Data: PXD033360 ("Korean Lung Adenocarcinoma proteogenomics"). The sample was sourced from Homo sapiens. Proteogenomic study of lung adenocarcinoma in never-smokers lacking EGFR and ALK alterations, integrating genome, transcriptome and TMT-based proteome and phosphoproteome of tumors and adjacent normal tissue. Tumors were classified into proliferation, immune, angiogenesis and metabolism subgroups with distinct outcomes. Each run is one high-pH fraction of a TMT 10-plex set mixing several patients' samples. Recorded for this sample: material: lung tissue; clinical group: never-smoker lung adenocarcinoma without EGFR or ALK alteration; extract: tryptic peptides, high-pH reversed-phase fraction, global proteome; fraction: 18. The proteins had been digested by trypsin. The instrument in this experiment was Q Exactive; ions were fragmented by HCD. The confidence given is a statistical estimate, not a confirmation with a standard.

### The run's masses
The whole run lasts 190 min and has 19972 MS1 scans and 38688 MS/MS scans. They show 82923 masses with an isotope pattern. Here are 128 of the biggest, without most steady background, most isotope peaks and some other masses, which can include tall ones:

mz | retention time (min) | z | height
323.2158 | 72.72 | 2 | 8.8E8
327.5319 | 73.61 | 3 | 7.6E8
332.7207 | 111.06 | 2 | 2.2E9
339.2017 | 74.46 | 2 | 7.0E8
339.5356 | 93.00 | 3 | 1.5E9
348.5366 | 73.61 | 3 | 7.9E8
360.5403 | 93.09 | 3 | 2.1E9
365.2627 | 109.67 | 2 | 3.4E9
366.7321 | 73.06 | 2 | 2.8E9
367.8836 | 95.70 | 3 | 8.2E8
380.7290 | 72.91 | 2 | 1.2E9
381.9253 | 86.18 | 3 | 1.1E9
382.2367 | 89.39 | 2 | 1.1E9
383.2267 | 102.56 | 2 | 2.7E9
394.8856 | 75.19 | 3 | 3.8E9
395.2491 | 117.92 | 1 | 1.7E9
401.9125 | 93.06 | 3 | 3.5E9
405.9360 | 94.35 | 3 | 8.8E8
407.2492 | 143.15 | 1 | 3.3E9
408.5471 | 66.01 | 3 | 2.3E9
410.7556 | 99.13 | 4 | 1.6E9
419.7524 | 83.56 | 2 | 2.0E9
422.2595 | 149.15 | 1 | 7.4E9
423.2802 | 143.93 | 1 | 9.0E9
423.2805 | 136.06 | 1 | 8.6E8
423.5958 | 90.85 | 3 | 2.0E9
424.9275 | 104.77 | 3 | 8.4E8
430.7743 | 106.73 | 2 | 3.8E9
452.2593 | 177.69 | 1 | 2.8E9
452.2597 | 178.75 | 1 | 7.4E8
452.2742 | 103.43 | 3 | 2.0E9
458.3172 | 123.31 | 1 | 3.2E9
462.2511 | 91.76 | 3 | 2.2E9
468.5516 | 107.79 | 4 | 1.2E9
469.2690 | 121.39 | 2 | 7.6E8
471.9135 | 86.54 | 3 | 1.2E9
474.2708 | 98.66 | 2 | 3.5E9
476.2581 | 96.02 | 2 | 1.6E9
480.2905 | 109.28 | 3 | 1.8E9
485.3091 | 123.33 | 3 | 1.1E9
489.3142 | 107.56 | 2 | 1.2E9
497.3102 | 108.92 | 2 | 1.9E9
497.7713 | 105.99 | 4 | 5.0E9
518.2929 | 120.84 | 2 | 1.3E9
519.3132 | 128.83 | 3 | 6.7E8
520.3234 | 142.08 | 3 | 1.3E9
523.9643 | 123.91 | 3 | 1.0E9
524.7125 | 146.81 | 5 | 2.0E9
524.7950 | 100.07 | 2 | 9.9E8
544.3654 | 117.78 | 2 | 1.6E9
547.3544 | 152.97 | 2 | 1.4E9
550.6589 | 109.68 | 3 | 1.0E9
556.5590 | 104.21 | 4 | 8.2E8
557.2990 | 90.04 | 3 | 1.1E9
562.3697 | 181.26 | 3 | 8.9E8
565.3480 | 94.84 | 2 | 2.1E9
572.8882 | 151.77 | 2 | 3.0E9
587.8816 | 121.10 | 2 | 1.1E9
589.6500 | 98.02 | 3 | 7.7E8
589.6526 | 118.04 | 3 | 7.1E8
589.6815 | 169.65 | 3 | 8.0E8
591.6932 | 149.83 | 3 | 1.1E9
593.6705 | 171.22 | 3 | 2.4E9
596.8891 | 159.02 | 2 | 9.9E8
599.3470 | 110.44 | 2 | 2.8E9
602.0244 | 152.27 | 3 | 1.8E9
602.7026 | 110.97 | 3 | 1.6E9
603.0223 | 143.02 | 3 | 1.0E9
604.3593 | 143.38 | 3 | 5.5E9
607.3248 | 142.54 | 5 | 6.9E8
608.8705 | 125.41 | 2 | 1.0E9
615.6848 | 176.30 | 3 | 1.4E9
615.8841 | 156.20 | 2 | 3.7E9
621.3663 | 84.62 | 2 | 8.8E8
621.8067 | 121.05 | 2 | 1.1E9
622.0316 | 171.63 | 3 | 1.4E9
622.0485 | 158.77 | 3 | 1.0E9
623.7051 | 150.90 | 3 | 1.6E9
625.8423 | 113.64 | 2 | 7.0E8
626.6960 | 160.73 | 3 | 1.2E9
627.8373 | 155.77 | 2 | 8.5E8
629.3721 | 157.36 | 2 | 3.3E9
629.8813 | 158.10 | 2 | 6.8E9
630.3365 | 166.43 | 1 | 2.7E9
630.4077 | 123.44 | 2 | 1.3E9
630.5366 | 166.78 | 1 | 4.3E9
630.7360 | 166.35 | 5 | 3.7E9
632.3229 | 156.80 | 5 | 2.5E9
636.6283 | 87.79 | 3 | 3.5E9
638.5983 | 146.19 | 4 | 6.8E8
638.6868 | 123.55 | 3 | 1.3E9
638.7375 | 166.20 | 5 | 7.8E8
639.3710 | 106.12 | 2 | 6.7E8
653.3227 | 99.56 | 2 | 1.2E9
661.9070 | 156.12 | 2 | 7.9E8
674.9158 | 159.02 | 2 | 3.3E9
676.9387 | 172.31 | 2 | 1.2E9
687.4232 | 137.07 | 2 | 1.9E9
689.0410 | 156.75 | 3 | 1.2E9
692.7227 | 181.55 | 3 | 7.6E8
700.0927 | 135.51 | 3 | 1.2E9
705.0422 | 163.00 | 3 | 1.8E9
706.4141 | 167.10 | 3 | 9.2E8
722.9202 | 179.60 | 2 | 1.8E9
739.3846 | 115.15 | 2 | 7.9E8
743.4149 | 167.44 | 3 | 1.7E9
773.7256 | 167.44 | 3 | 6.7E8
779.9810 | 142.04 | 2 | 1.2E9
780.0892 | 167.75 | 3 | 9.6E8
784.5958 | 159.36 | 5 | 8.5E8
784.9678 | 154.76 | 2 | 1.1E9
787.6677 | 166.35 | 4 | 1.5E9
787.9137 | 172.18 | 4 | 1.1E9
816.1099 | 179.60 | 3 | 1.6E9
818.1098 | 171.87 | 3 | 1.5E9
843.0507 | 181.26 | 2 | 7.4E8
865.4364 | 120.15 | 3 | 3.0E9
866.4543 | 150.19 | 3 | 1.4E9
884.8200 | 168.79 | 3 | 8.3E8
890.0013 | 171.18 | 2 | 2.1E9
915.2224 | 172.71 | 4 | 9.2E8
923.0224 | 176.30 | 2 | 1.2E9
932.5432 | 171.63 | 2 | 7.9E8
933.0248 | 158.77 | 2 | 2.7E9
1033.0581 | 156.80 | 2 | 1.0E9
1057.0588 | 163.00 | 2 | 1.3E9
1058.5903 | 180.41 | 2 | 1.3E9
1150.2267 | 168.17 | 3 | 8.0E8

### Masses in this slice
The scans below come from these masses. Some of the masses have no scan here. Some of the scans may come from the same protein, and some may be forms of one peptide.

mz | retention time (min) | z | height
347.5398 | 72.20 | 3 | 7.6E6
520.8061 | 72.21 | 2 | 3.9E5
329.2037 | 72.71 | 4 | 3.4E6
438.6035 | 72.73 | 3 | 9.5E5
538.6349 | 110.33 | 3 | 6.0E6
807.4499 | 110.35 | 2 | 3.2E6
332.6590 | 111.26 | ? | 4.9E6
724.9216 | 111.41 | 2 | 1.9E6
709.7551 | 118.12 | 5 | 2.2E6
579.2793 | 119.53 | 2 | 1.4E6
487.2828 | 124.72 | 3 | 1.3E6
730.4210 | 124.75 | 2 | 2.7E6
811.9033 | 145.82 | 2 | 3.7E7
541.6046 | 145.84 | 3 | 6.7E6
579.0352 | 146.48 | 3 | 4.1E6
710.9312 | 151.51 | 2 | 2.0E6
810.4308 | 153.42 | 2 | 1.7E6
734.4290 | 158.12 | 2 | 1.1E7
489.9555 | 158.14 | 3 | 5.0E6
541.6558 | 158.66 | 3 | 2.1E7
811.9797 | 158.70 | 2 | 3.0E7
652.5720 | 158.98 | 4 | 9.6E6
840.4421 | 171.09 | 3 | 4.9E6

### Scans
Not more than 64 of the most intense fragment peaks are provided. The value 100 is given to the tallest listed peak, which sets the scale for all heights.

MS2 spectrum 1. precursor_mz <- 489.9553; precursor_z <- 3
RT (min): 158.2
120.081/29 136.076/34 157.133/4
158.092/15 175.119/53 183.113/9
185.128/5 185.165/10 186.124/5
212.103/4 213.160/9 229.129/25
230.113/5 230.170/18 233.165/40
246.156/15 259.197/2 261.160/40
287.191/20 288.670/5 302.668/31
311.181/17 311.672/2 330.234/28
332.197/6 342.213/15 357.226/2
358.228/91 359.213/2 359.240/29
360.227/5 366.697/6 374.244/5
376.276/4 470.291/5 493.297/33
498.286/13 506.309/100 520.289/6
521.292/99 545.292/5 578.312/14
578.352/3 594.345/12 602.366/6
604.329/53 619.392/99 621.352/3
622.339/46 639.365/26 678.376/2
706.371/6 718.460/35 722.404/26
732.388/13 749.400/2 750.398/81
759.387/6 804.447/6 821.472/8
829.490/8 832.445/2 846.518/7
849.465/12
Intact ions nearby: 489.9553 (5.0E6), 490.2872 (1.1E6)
Leading candidate: (tmt)-GAYTQVIFLAR (99%)
From: Lysosomal alpha-glucosidase (GAA, P10253)
Marked peaks:
120.081 F immonium
136.076 Y immonium
157.133 internal LA-CO
158.092 y1-NH3
175.119 y1
185.128 internal LA
185.165 internal VI-CO
212.103 internal TQ-H2O
213.160 internal VI
229.129 y2-NH3
230.113 internal TQ
230.170 intact tag
233.165 internal IF-CO
246.156 y2
259.197 a1
261.160 internal IF
287.191 b1
330.234 a2
332.197 internal FLA
342.213 y3-NH3
358.228 b2
359.240 y3
360.227 internal VIF
374.244 internal IFL
493.297 a3
506.309 y4
521.292 b3
594.345 a4
602.366 y5-NH3
604.329 b4-H2O
619.392 y5
622.339 b4
718.460 y6
722.404 a5
732.388 b5-H2O
750.398 b5
821.472 a6
829.490 y7-NH3
832.445 b6-NH3
846.518 y7
849.465 b6

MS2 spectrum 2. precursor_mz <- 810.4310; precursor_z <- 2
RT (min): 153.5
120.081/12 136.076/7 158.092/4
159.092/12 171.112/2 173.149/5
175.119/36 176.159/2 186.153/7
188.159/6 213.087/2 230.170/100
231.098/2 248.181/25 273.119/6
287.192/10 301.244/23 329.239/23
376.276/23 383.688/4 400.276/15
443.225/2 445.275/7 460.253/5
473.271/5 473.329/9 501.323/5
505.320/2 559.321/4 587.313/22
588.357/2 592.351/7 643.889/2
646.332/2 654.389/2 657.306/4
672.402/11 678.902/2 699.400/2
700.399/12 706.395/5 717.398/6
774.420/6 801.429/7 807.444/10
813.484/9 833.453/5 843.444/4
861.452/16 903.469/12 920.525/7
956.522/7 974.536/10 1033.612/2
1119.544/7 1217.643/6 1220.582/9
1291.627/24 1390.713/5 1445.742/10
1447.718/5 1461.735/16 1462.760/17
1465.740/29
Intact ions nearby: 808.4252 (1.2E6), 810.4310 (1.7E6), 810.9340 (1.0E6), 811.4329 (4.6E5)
Leading candidate: (tmt)-VATSEGSLWGLDR (99%)
From: cAMP-dependent protein kinase type II-alpha regulatory subunit (PRKAR2A, P13861)
Marked peaks:
158.092 y1-NH3
159.092 W immonium
171.112 internal GL
175.119 y1
230.170 intact tag
273.119 y2-NH3
301.244 a1
329.239 b1
400.276 b2
443.225 y4-NH3
460.253 y4
473.329 a3
501.323 b3
588.357 b4
646.332 y5
717.398 b5
774.420 b6
801.429 prec-H2O++
833.453 a7
843.444 b7-H2O
861.452 b7
903.469 y8
956.522 b8-H2O
974.536 b8
1119.544 y10
1217.643 b10
1220.582 y11
1291.627 y12
1445.742 b12

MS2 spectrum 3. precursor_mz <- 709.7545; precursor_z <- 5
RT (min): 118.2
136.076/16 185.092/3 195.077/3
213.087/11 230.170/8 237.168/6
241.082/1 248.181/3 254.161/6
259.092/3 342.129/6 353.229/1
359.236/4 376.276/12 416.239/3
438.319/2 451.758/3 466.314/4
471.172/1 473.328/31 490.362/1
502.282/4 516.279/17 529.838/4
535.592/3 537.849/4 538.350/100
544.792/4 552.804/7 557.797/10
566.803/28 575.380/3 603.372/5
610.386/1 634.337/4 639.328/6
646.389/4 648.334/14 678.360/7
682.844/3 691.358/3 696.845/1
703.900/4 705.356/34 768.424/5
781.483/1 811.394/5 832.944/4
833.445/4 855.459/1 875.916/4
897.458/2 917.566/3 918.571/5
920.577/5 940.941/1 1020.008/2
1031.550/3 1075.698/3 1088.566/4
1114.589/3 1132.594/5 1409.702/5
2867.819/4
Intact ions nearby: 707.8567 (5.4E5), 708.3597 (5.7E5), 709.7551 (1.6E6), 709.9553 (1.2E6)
Leading candidate: (tmt)-RVSVC(cam)AETYNPDEEEEDTDPRVIHPK(tmt) as its M+1 isotope (99%)
From: cAMP-dependent protein kinase type II-alpha regulatory subunit (PRKAR2A, P13861)
Marked peaks:
136.076 Y immonium
185.092 internal PD-CO
213.087 internal PD
230.170 intact tag
237.168 y2++
241.082 internal EE-H2O
254.161 internal PR
259.092 internal EE
342.129 internal PDE
353.229 internal PRV
359.236 y7+++
376.276 y1
416.239 b5++
451.758 b6++
466.314 internal PRVI
471.172 internal PDEE
473.328 y2
516.279 b7++
529.838 y7-NH3++
538.350 y7++
557.797 b8-H2O++
566.803 b8++
603.372 internal PRVIH
610.386 y3
639.328 b9-H2O++
646.389 y9++
648.334 b9++
696.845 b10-NH3++
703.900 y10++
705.356 b10++
768.424 y11++
811.394 b12++
832.944 y12++
833.445 y12++ M+1
875.916 b13++
897.458 y13++
1031.550 b7
1075.698 y7
1114.589 b8-H2O
1132.594 b8
1409.702 b10

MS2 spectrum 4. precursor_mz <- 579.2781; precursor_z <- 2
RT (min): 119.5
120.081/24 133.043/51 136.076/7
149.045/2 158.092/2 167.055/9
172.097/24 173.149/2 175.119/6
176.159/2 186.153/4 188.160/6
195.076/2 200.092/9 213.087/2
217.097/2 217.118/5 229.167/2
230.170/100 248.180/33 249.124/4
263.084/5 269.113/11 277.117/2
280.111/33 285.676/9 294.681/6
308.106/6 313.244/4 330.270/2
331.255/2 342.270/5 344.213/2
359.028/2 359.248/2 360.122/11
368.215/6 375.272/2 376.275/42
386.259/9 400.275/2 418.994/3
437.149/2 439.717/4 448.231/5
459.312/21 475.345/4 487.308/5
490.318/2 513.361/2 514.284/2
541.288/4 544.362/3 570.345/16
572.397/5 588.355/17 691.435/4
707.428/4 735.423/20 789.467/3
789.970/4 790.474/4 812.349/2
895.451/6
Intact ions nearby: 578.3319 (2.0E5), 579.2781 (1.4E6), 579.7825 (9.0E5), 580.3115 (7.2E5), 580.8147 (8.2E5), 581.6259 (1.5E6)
Leading candidate: no reliable match

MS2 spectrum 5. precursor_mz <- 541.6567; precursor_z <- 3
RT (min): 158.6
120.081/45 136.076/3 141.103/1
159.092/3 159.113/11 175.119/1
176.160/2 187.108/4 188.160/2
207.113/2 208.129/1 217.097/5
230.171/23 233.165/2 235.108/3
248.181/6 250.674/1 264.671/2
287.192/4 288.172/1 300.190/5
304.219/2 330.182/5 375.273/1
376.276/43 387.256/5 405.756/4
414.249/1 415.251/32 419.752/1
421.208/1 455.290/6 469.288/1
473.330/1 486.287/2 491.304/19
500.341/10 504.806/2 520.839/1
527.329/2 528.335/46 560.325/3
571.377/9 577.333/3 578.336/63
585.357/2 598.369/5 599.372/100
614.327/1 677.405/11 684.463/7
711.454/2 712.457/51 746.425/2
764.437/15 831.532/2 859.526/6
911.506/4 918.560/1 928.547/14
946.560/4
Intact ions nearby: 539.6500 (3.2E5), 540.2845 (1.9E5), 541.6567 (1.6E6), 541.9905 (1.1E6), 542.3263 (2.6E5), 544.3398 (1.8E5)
Leading candidate: (tmt)-GQLALFSVSDK(tmt) (99%)
From: Bifunctional purine biosynthesis protein ATIC (ATIC, P31939)
Marked peaks:
120.081 F immonium
159.113 internal SV-CO
187.108 internal SV
207.113 internal FS-CO
217.097 internal FS-H2O
230.171 intact tag
235.108 internal FS
287.192 b1
376.276 y1
387.256 a2
415.251 b2
421.208 internal FSVS
491.304 y2
500.341 a3
528.335 b3
560.325 y3-H2O
571.377 a4
578.336 y3
599.372 b4
677.405 y4
684.463 a5
712.457 b5
746.425 y5-H2O
764.437 y5
831.532 a6
859.526 b6
911.506 y6
918.560 a7
928.547 b7-H2O
946.560 b7

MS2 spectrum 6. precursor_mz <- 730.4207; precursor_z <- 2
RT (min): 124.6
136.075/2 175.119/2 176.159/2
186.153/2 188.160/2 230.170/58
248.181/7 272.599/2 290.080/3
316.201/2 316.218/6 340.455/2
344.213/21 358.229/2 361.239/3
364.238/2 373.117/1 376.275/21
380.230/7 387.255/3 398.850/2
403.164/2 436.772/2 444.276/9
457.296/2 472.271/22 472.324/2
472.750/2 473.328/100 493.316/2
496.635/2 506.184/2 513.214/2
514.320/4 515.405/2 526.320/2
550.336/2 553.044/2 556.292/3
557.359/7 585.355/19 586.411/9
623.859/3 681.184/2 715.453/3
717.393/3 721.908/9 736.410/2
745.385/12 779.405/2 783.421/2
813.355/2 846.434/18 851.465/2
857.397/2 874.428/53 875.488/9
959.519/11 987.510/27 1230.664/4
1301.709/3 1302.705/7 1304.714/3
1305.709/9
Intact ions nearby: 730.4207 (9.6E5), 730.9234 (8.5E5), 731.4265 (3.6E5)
Leading candidate: (tmt)-NQLC(cam)EIPK(tmt) (99%)
From: Leucine-rich repeat-containing protein 40 (LRRC40, Q9H9A6)
Marked peaks:
230.170 intact tag
290.080 internal C(cam)E
316.218 a1
344.213 b1
358.229 y4++
376.275 y1
403.164 internal LC(cam)E
444.276 a2
472.271 b2
473.328 y2
557.359 a3
585.355 b3
586.411 y3
715.453 y4
717.393 a4
721.908 prec-NH3++
745.385 b4
846.434 a5
857.397 b5-NH3
874.428 b5
875.488 y5
959.519 a6
987.510 b6

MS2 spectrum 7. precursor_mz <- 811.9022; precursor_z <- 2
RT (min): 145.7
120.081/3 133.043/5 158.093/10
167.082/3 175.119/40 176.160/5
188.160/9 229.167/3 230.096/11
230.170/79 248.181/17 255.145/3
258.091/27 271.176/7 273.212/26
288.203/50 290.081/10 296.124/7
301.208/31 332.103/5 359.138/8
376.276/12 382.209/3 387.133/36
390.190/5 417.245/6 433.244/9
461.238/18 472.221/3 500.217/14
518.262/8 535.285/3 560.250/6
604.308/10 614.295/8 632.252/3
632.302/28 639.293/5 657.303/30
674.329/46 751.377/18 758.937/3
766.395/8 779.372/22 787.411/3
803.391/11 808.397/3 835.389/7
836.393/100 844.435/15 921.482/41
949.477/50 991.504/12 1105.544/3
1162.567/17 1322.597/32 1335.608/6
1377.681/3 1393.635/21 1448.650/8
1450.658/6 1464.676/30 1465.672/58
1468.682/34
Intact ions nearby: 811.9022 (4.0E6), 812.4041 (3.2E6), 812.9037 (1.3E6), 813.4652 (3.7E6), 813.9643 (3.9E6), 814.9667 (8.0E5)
Leading candidate: (tmt)-AC(cam)GNFGIPC(cam)ELR (99%)
From: Bifunctional phosphoribosylaminoimidazole carboxylase/phosphoribosylaminoimidazole succinocarboxamide synthetase (PAICS, P22234)
Marked peaks:
120.081 F immonium
133.043 C(cam) immonium
158.093 y1-NH3
175.119 y1
230.096 internal PC(cam)-CO
230.170 intact tag
258.091 internal PC(cam)
271.176 y2-NH3
273.212 a1
288.203 y2
290.081 internal C(cam)E
301.208 b1
332.103 internal C(cam)GN
387.133 internal PC(cam)E
417.245 y3
433.244 a2
461.238 b2
500.217 internal IPC(cam)E
518.262 b3
560.250 y4-NH3
604.308 a4
614.295 b4-H2O
632.302 b4
657.303 y5-NH3
674.329 y5
751.377 a5
779.372 b5
787.411 y6
803.391 prec-NH3++
808.397 a6
836.393 b6
844.435 y7
921.482 a7
949.477 b7
991.504 y8
1105.544 y9
1162.567 y10
1322.597 y11
1335.608 b10

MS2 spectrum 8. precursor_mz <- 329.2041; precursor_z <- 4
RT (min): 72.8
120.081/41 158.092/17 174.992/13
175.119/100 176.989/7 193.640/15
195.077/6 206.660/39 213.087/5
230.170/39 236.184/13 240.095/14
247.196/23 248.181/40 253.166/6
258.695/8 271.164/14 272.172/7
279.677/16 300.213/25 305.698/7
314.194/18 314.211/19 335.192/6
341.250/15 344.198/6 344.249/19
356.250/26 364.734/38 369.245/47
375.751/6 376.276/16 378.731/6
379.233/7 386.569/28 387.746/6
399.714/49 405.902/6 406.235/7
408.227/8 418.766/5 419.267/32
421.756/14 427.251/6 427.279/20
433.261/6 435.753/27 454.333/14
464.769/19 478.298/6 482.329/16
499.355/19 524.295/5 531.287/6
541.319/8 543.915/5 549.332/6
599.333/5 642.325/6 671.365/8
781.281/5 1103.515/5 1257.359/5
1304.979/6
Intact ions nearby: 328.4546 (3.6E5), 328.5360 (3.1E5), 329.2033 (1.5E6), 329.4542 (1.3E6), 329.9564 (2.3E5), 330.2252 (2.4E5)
Leading candidate: (tmt)-RLQENLRR (99%)
From: Epithelial-stromal interaction protein 1 (EPSTI1, Q96J88)
Marked peaks:
158.092 y1-NH3
175.119 y1
193.640 b1++
230.170 intact tag
271.164 y4-NH3++
279.677 y4++
305.698 b3-NH3++
314.194 y2-NH3
314.211 b3++
335.192 y5-H2O++
344.198 y5++
378.731 b4++
399.714 y6-NH3++
408.227 y6++
427.279 y3-NH3
435.753 b5++
464.769 y7++
482.329 b2-NH3
499.355 b2
541.319 y4-NH3

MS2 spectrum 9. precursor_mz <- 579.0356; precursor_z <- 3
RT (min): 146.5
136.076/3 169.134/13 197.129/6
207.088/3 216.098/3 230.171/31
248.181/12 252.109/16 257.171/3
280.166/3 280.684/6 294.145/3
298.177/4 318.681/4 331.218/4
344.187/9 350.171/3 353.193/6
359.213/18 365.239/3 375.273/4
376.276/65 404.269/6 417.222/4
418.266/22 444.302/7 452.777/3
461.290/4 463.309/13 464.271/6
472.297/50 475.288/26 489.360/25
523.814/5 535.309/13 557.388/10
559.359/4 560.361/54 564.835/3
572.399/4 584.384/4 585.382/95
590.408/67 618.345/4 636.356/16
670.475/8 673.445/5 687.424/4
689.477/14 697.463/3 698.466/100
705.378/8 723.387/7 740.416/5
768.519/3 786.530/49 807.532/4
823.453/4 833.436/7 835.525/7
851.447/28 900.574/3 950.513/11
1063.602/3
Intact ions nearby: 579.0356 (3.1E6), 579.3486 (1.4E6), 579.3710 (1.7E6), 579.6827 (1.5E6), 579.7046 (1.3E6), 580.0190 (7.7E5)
Leading candidate: (tmt)-ELILHNPVTLK(tmt) (99%)
From: Probable ATP-dependent RNA helicase DDX56 (DDX56, Q9NY93)
Marked peaks:
169.134 internal PV-CO
197.129 internal PV
230.171 intact tag
252.109 internal HN
280.166 internal PVT-H2O
298.177 internal PVT
331.218 a1
359.213 b1
376.276 y1
418.266 b5++
444.302 a2
472.297 b2
475.288 b6++
489.360 y2
523.814 b7++
557.388 a3
564.835 b8-NH3++
572.399 y3-H2O
585.382 b3
590.408 y3
670.475 a4
689.477 y4
698.466 b4
768.519 y5-H2O
786.530 y5
807.532 a5
835.525 b5
900.574 y6

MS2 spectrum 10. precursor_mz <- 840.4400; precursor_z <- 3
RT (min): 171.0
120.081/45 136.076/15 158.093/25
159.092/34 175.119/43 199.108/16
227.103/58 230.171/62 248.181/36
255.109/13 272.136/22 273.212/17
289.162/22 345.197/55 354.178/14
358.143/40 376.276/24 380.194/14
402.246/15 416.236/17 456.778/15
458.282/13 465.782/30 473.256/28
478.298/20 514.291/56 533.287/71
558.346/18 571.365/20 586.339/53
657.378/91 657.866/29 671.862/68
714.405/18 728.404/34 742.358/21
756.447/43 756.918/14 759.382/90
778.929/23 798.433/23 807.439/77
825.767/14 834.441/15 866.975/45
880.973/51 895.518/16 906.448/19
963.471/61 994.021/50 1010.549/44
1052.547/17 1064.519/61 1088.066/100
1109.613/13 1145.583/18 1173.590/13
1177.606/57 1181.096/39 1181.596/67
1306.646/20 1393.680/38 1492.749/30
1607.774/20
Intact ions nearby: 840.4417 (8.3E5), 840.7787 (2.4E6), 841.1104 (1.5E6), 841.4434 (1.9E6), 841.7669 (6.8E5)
Leading candidate: (tmt)-DAGLAVRDVSELTGFPEMLGGR (99%)
From: Bifunctional purine biosynthesis protein ATIC (ATIC, P31939)
Marked peaks:
120.081 F immonium
158.093 y1-NH3
175.119 y1
199.108 internal PE-CO
227.103 internal PE
230.171 intact tag
272.136 y3-NH3
289.162 y3
345.197 b1
358.143 internal PEM
380.194 y7++
402.246 y4
416.236 b2
456.778 b7++
473.256 b3
514.291 b8++
533.287 y5
558.346 a4
586.339 b4
657.378 b5
671.862 b11++
728.404 b12++
742.358 y7-NH3
756.447 b6
759.382 y7
778.929 b13++
798.433 b14-H2O++
807.439 b14++
834.441 prec-H2O+++
880.973 b15++
895.518 b7-NH3
906.448 y8
963.471 y9
994.021 b17++
1010.549 b8-NH3
1052.547 y20++
1064.519 y10
1088.066 y21++
1109.613 b9-NH3
1177.606 y11
1306.646 y12
1393.680 y13
1492.749 y14
1607.774 y15

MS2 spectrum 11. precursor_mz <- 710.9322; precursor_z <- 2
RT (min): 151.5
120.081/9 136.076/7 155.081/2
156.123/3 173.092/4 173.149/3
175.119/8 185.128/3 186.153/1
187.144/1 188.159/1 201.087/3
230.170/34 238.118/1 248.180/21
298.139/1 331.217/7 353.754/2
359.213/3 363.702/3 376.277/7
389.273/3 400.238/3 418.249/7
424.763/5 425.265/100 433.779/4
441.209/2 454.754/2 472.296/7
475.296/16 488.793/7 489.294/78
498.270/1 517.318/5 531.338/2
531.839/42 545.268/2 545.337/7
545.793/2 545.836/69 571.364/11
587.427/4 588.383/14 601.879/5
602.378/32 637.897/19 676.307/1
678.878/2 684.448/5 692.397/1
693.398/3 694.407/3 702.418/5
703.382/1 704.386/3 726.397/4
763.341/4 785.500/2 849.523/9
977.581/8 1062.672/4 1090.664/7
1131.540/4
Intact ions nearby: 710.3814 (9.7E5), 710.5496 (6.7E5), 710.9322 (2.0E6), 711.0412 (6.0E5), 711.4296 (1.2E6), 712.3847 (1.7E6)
Leading candidate: unidentified

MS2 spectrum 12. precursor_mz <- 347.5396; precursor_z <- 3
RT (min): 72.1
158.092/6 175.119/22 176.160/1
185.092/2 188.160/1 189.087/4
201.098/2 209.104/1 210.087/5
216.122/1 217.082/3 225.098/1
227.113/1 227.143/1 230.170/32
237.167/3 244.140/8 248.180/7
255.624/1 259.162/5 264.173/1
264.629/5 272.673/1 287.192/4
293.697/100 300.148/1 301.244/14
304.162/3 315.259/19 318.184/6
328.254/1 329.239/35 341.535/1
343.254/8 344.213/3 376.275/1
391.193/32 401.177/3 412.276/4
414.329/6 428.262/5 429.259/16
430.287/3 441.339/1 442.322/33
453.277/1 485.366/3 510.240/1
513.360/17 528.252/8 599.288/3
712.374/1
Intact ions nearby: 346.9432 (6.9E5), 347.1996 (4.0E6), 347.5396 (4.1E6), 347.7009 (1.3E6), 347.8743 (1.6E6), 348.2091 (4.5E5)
Leading candidate: (tmt)-VLAHSER (99%)
From: NAD(P)H dehydrogenase [quinone] 1 (NQO1, P15559)
Marked peaks:
158.092 y1-NH3
175.119 y1
189.087 internal SE-CO
209.104 internal AH
217.082 internal SE
225.098 internal HS
230.170 intact tag
255.624 y4-H2O++
264.629 y4++
300.148 y5++
301.244 a1
304.162 y2
329.239 b1
341.535 prec-H2O+++
391.193 y3
414.329 a2
442.322 b2
485.366 a3
510.240 y4-H2O
513.360 b3
528.252 y4
599.288 y5
712.374 y6

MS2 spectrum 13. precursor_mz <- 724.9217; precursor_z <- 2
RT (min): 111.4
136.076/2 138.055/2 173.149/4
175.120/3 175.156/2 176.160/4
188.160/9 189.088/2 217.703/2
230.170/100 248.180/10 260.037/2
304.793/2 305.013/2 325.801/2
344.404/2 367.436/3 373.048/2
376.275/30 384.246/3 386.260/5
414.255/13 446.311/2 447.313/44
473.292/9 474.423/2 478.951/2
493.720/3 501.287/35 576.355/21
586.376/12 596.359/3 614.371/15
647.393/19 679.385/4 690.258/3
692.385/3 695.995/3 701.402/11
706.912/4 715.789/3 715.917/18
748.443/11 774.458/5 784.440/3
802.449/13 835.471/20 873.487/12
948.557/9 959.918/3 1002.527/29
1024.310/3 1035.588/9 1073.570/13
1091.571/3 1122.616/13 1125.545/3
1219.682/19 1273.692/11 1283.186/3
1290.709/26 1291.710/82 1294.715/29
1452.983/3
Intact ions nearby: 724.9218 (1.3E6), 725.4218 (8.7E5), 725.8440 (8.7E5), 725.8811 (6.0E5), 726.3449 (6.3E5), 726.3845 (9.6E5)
Leading candidate: (tmt)-PSSLSTAEAK(tmt) (99%)
From: Mitotic interactor and substrate of PLK1 (MISP, Q8IVT2)
Marked peaks:
189.088 internal ST
230.170 intact tag
376.275 y1
386.260 a2
414.255 b2
447.313 y2
473.292 a3
501.287 b3
576.355 y3
586.376 a4
596.359 b4-H2O
614.371 b4
647.393 y4
701.402 b5
715.917 prec-H2O++
748.443 y5
774.458 a6
784.440 b6-H2O
802.449 b6
835.471 y6
873.487 b7
948.557 y7
1002.527 b8
1035.588 y8
1073.570 b9
1122.616 y9

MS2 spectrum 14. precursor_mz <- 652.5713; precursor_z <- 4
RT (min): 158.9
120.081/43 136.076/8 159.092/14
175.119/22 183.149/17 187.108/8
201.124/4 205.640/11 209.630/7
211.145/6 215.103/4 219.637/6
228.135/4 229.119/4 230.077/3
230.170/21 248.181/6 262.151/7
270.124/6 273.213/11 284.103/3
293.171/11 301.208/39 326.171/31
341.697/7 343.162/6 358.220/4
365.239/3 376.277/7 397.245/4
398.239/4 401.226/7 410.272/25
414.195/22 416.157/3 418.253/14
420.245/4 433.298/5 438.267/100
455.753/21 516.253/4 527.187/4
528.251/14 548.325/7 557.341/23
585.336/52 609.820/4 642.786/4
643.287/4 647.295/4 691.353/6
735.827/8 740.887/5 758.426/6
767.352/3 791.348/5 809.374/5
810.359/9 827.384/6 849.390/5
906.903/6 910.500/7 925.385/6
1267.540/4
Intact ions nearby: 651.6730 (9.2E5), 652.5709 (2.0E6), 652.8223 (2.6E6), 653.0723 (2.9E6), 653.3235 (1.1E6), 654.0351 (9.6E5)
Leading candidate: (tmt)-AHFPLDVQWNDLDYMDSRR (99%)
From: Lysosomal alpha-glucosidase (GAA, P10253)
Marked peaks:
120.081 F immonium
136.076 Y immonium
159.092 W immonium
175.119 y1
183.149 internal PL-CO
187.108 internal DV-CO
201.124 internal LD-CO
209.630 y3++
211.145 internal PL
215.103 internal DV
219.637 b2++
228.135 internal VQ
229.119 internal LD
230.077 internal ND
230.170 intact tag
273.213 a1
293.171 b3++
301.208 b1
326.171 internal PLD
341.697 b4++
343.162 internal DVQ
398.239 b5++
401.226 y3-NH3
410.272 a2
414.195 y6++
416.157 internal WND
418.253 y3
438.267 b2
455.753 b6++
516.253 y4-NH3
528.251 y8++
557.341 a3
585.336 b3
642.786 y10++
643.287 y10++ M+1
647.295 y5-NH3
735.827 y11++
791.348 y12-NH3++
809.374 y6-H2O
810.359 y6-NH3
827.384 y6
849.390 y13++
906.903 y14++
910.500 b6
925.385 y7-NH3
1267.540 y10-NH3

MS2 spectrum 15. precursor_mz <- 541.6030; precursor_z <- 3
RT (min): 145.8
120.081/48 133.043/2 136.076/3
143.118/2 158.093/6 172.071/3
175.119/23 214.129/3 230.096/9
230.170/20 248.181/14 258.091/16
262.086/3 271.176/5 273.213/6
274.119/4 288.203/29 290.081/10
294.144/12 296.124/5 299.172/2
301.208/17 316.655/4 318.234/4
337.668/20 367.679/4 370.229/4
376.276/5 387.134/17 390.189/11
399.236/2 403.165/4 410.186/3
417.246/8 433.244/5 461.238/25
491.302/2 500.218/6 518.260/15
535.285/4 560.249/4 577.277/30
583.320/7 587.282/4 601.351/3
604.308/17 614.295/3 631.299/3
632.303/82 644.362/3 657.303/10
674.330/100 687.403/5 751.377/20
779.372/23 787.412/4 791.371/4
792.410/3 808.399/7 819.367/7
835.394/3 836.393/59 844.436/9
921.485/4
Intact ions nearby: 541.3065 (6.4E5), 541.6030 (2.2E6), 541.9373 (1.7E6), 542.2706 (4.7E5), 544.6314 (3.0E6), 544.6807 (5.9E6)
Same neutral mass as scan 7, in a different charge state and at about the same time. The peaks in common include scan 7's b5, b6, y1, y2, y3, y5, y6 and y7.
Leading candidate: (tmt)-AC(cam)GNFGIPC(cam)ELR (99%)
From: Bifunctional phosphoribosylaminoimidazole carboxylase/phosphoribosylaminoimidazole succinocarboxamide synthetase (PAICS, P22234)
Marked peaks:
120.081 F immonium
133.043 C(cam) immonium
158.093 y1-NH3
172.071 internal GN
175.119 y1
230.096 internal PC(cam)-CO
230.170 intact tag
258.091 internal PC(cam)
262.086 internal C(cam)E-CO
271.176 y2-NH3
273.213 a1
288.203 y2
290.081 internal C(cam)E
301.208 b1
337.668 y5++
387.134 internal PC(cam)E
399.236 y3-H2O
403.165 internal C(cam)EL
417.246 y3
433.244 a2
461.238 b2
500.218 internal IPC(cam)E
518.260 b3
560.249 y4-NH3
577.277 y4
604.308 a4
614.295 b4-H2O
632.303 b4
657.303 y5-NH3
674.330 y5
751.377 a5
779.372 b5
787.412 y6
808.399 a6
819.367 b6-NH3
836.393 b6
844.436 y7

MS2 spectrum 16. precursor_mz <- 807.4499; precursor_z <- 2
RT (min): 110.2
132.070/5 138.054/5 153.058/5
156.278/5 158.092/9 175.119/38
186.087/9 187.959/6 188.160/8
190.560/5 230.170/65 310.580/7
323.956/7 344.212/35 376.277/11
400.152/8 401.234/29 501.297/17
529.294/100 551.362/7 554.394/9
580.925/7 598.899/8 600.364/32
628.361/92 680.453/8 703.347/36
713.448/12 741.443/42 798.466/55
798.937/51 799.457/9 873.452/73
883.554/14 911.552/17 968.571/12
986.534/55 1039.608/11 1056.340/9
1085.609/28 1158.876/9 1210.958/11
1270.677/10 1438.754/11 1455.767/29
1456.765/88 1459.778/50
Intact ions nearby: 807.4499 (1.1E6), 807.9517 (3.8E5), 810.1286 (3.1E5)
Leading candidate: (tmt)-NGQVIGIGAGQQSR (99%)
From: Bifunctional purine biosynthesis protein ATIC (ATIC, P31939)
Marked peaks:
158.092 y1-NH3
175.119 y1
186.087 internal GQ
230.170 intact tag
344.212 b1
401.234 b2
501.297 a3
529.294 b3
600.364 a4
628.361 b4
703.347 y7
713.448 a5
741.443 b5
798.466 b6
798.937 prec-NH3++
873.452 y9
883.554 a7
911.552 b7
968.571 b8
986.534 y10
1039.608 b9
1085.609 y11
1270.677 y13

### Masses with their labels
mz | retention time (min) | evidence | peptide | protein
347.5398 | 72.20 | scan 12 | (tmt)-VLAHSER | NQO1
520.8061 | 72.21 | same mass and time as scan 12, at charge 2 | (tmt)-VLAHSER | NQO1
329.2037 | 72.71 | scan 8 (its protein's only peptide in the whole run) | (tmt)-RLQENLRR | EPSTI1 (rests on one peptide)
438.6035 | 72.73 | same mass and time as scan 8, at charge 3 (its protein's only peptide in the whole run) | (tmt)-RLQENLRR | EPSTI1 (rests on one peptide)
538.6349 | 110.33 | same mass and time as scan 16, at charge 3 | (tmt)-NGQVIGIGAGQQSR | ATIC
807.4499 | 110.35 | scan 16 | (tmt)-NGQVIGIGAGQQSR | ATIC
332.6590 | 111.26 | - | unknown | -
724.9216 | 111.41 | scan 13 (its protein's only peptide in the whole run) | (tmt)-PSSLSTAEAK(tmt) | MISP (rests on one peptide)
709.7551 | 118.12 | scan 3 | (tmt)-RVSVC(cam)AETYNPDEEEEDTDPRVIHPK(tmt) as its M+1 isotope | PRKAR2A
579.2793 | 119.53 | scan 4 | unknown | -
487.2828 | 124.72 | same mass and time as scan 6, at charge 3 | (tmt)-NQLC(cam)EIPK(tmt) | LRRC40
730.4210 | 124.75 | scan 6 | (tmt)-NQLC(cam)EIPK(tmt) | LRRC40
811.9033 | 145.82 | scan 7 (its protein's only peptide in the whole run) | (tmt)-AC(cam)GNFGIPC(cam)ELR | PAICS (rests on one peptide)
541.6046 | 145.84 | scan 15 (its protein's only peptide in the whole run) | (tmt)-AC(cam)GNFGIPC(cam)ELR | PAICS (rests on one peptide)
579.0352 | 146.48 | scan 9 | (tmt)-ELILHNPVTLK(tmt) | DDX56
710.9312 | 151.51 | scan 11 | unknown | -
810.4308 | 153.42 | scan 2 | (tmt)-VATSEGSLWGLDR | PRKAR2A
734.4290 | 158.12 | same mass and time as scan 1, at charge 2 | (tmt)-GAYTQVIFLAR | GAA
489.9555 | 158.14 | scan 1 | (tmt)-GAYTQVIFLAR | GAA
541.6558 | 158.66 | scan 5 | (tmt)-GQLALFSVSDK(tmt) | ATIC
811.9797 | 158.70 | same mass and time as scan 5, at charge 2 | (tmt)-GQLALFSVSDK(tmt) | ATIC
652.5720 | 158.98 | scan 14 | (tmt)-AHFPLDVQWNDLDYMDSRR | GAA
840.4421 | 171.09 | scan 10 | (tmt)-DAGLAVRDVSELTGFPEMLGGR | ATIC

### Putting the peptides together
- Scans 1 and 14: 2 peptides of Lysosomal alpha-glucosidase (GAA, P10253). These scans cover residues 394-412 and 871-881 of its 952 residues.
- Scans 2 and 3: 2 peptides of cAMP-dependent protein kinase type II-alpha regulatory subunit (PRKAR2A, P13861). These scans cover residues 97-122 and 222-234 of its 404 residues.
- Scans 5, 10 and 16: 3 peptides of Bifunctional purine biosynthesis protein ATIC (ATIC, P31939). These scans cover residues 4-14, 43-64 and 438-451 of its 592 residues.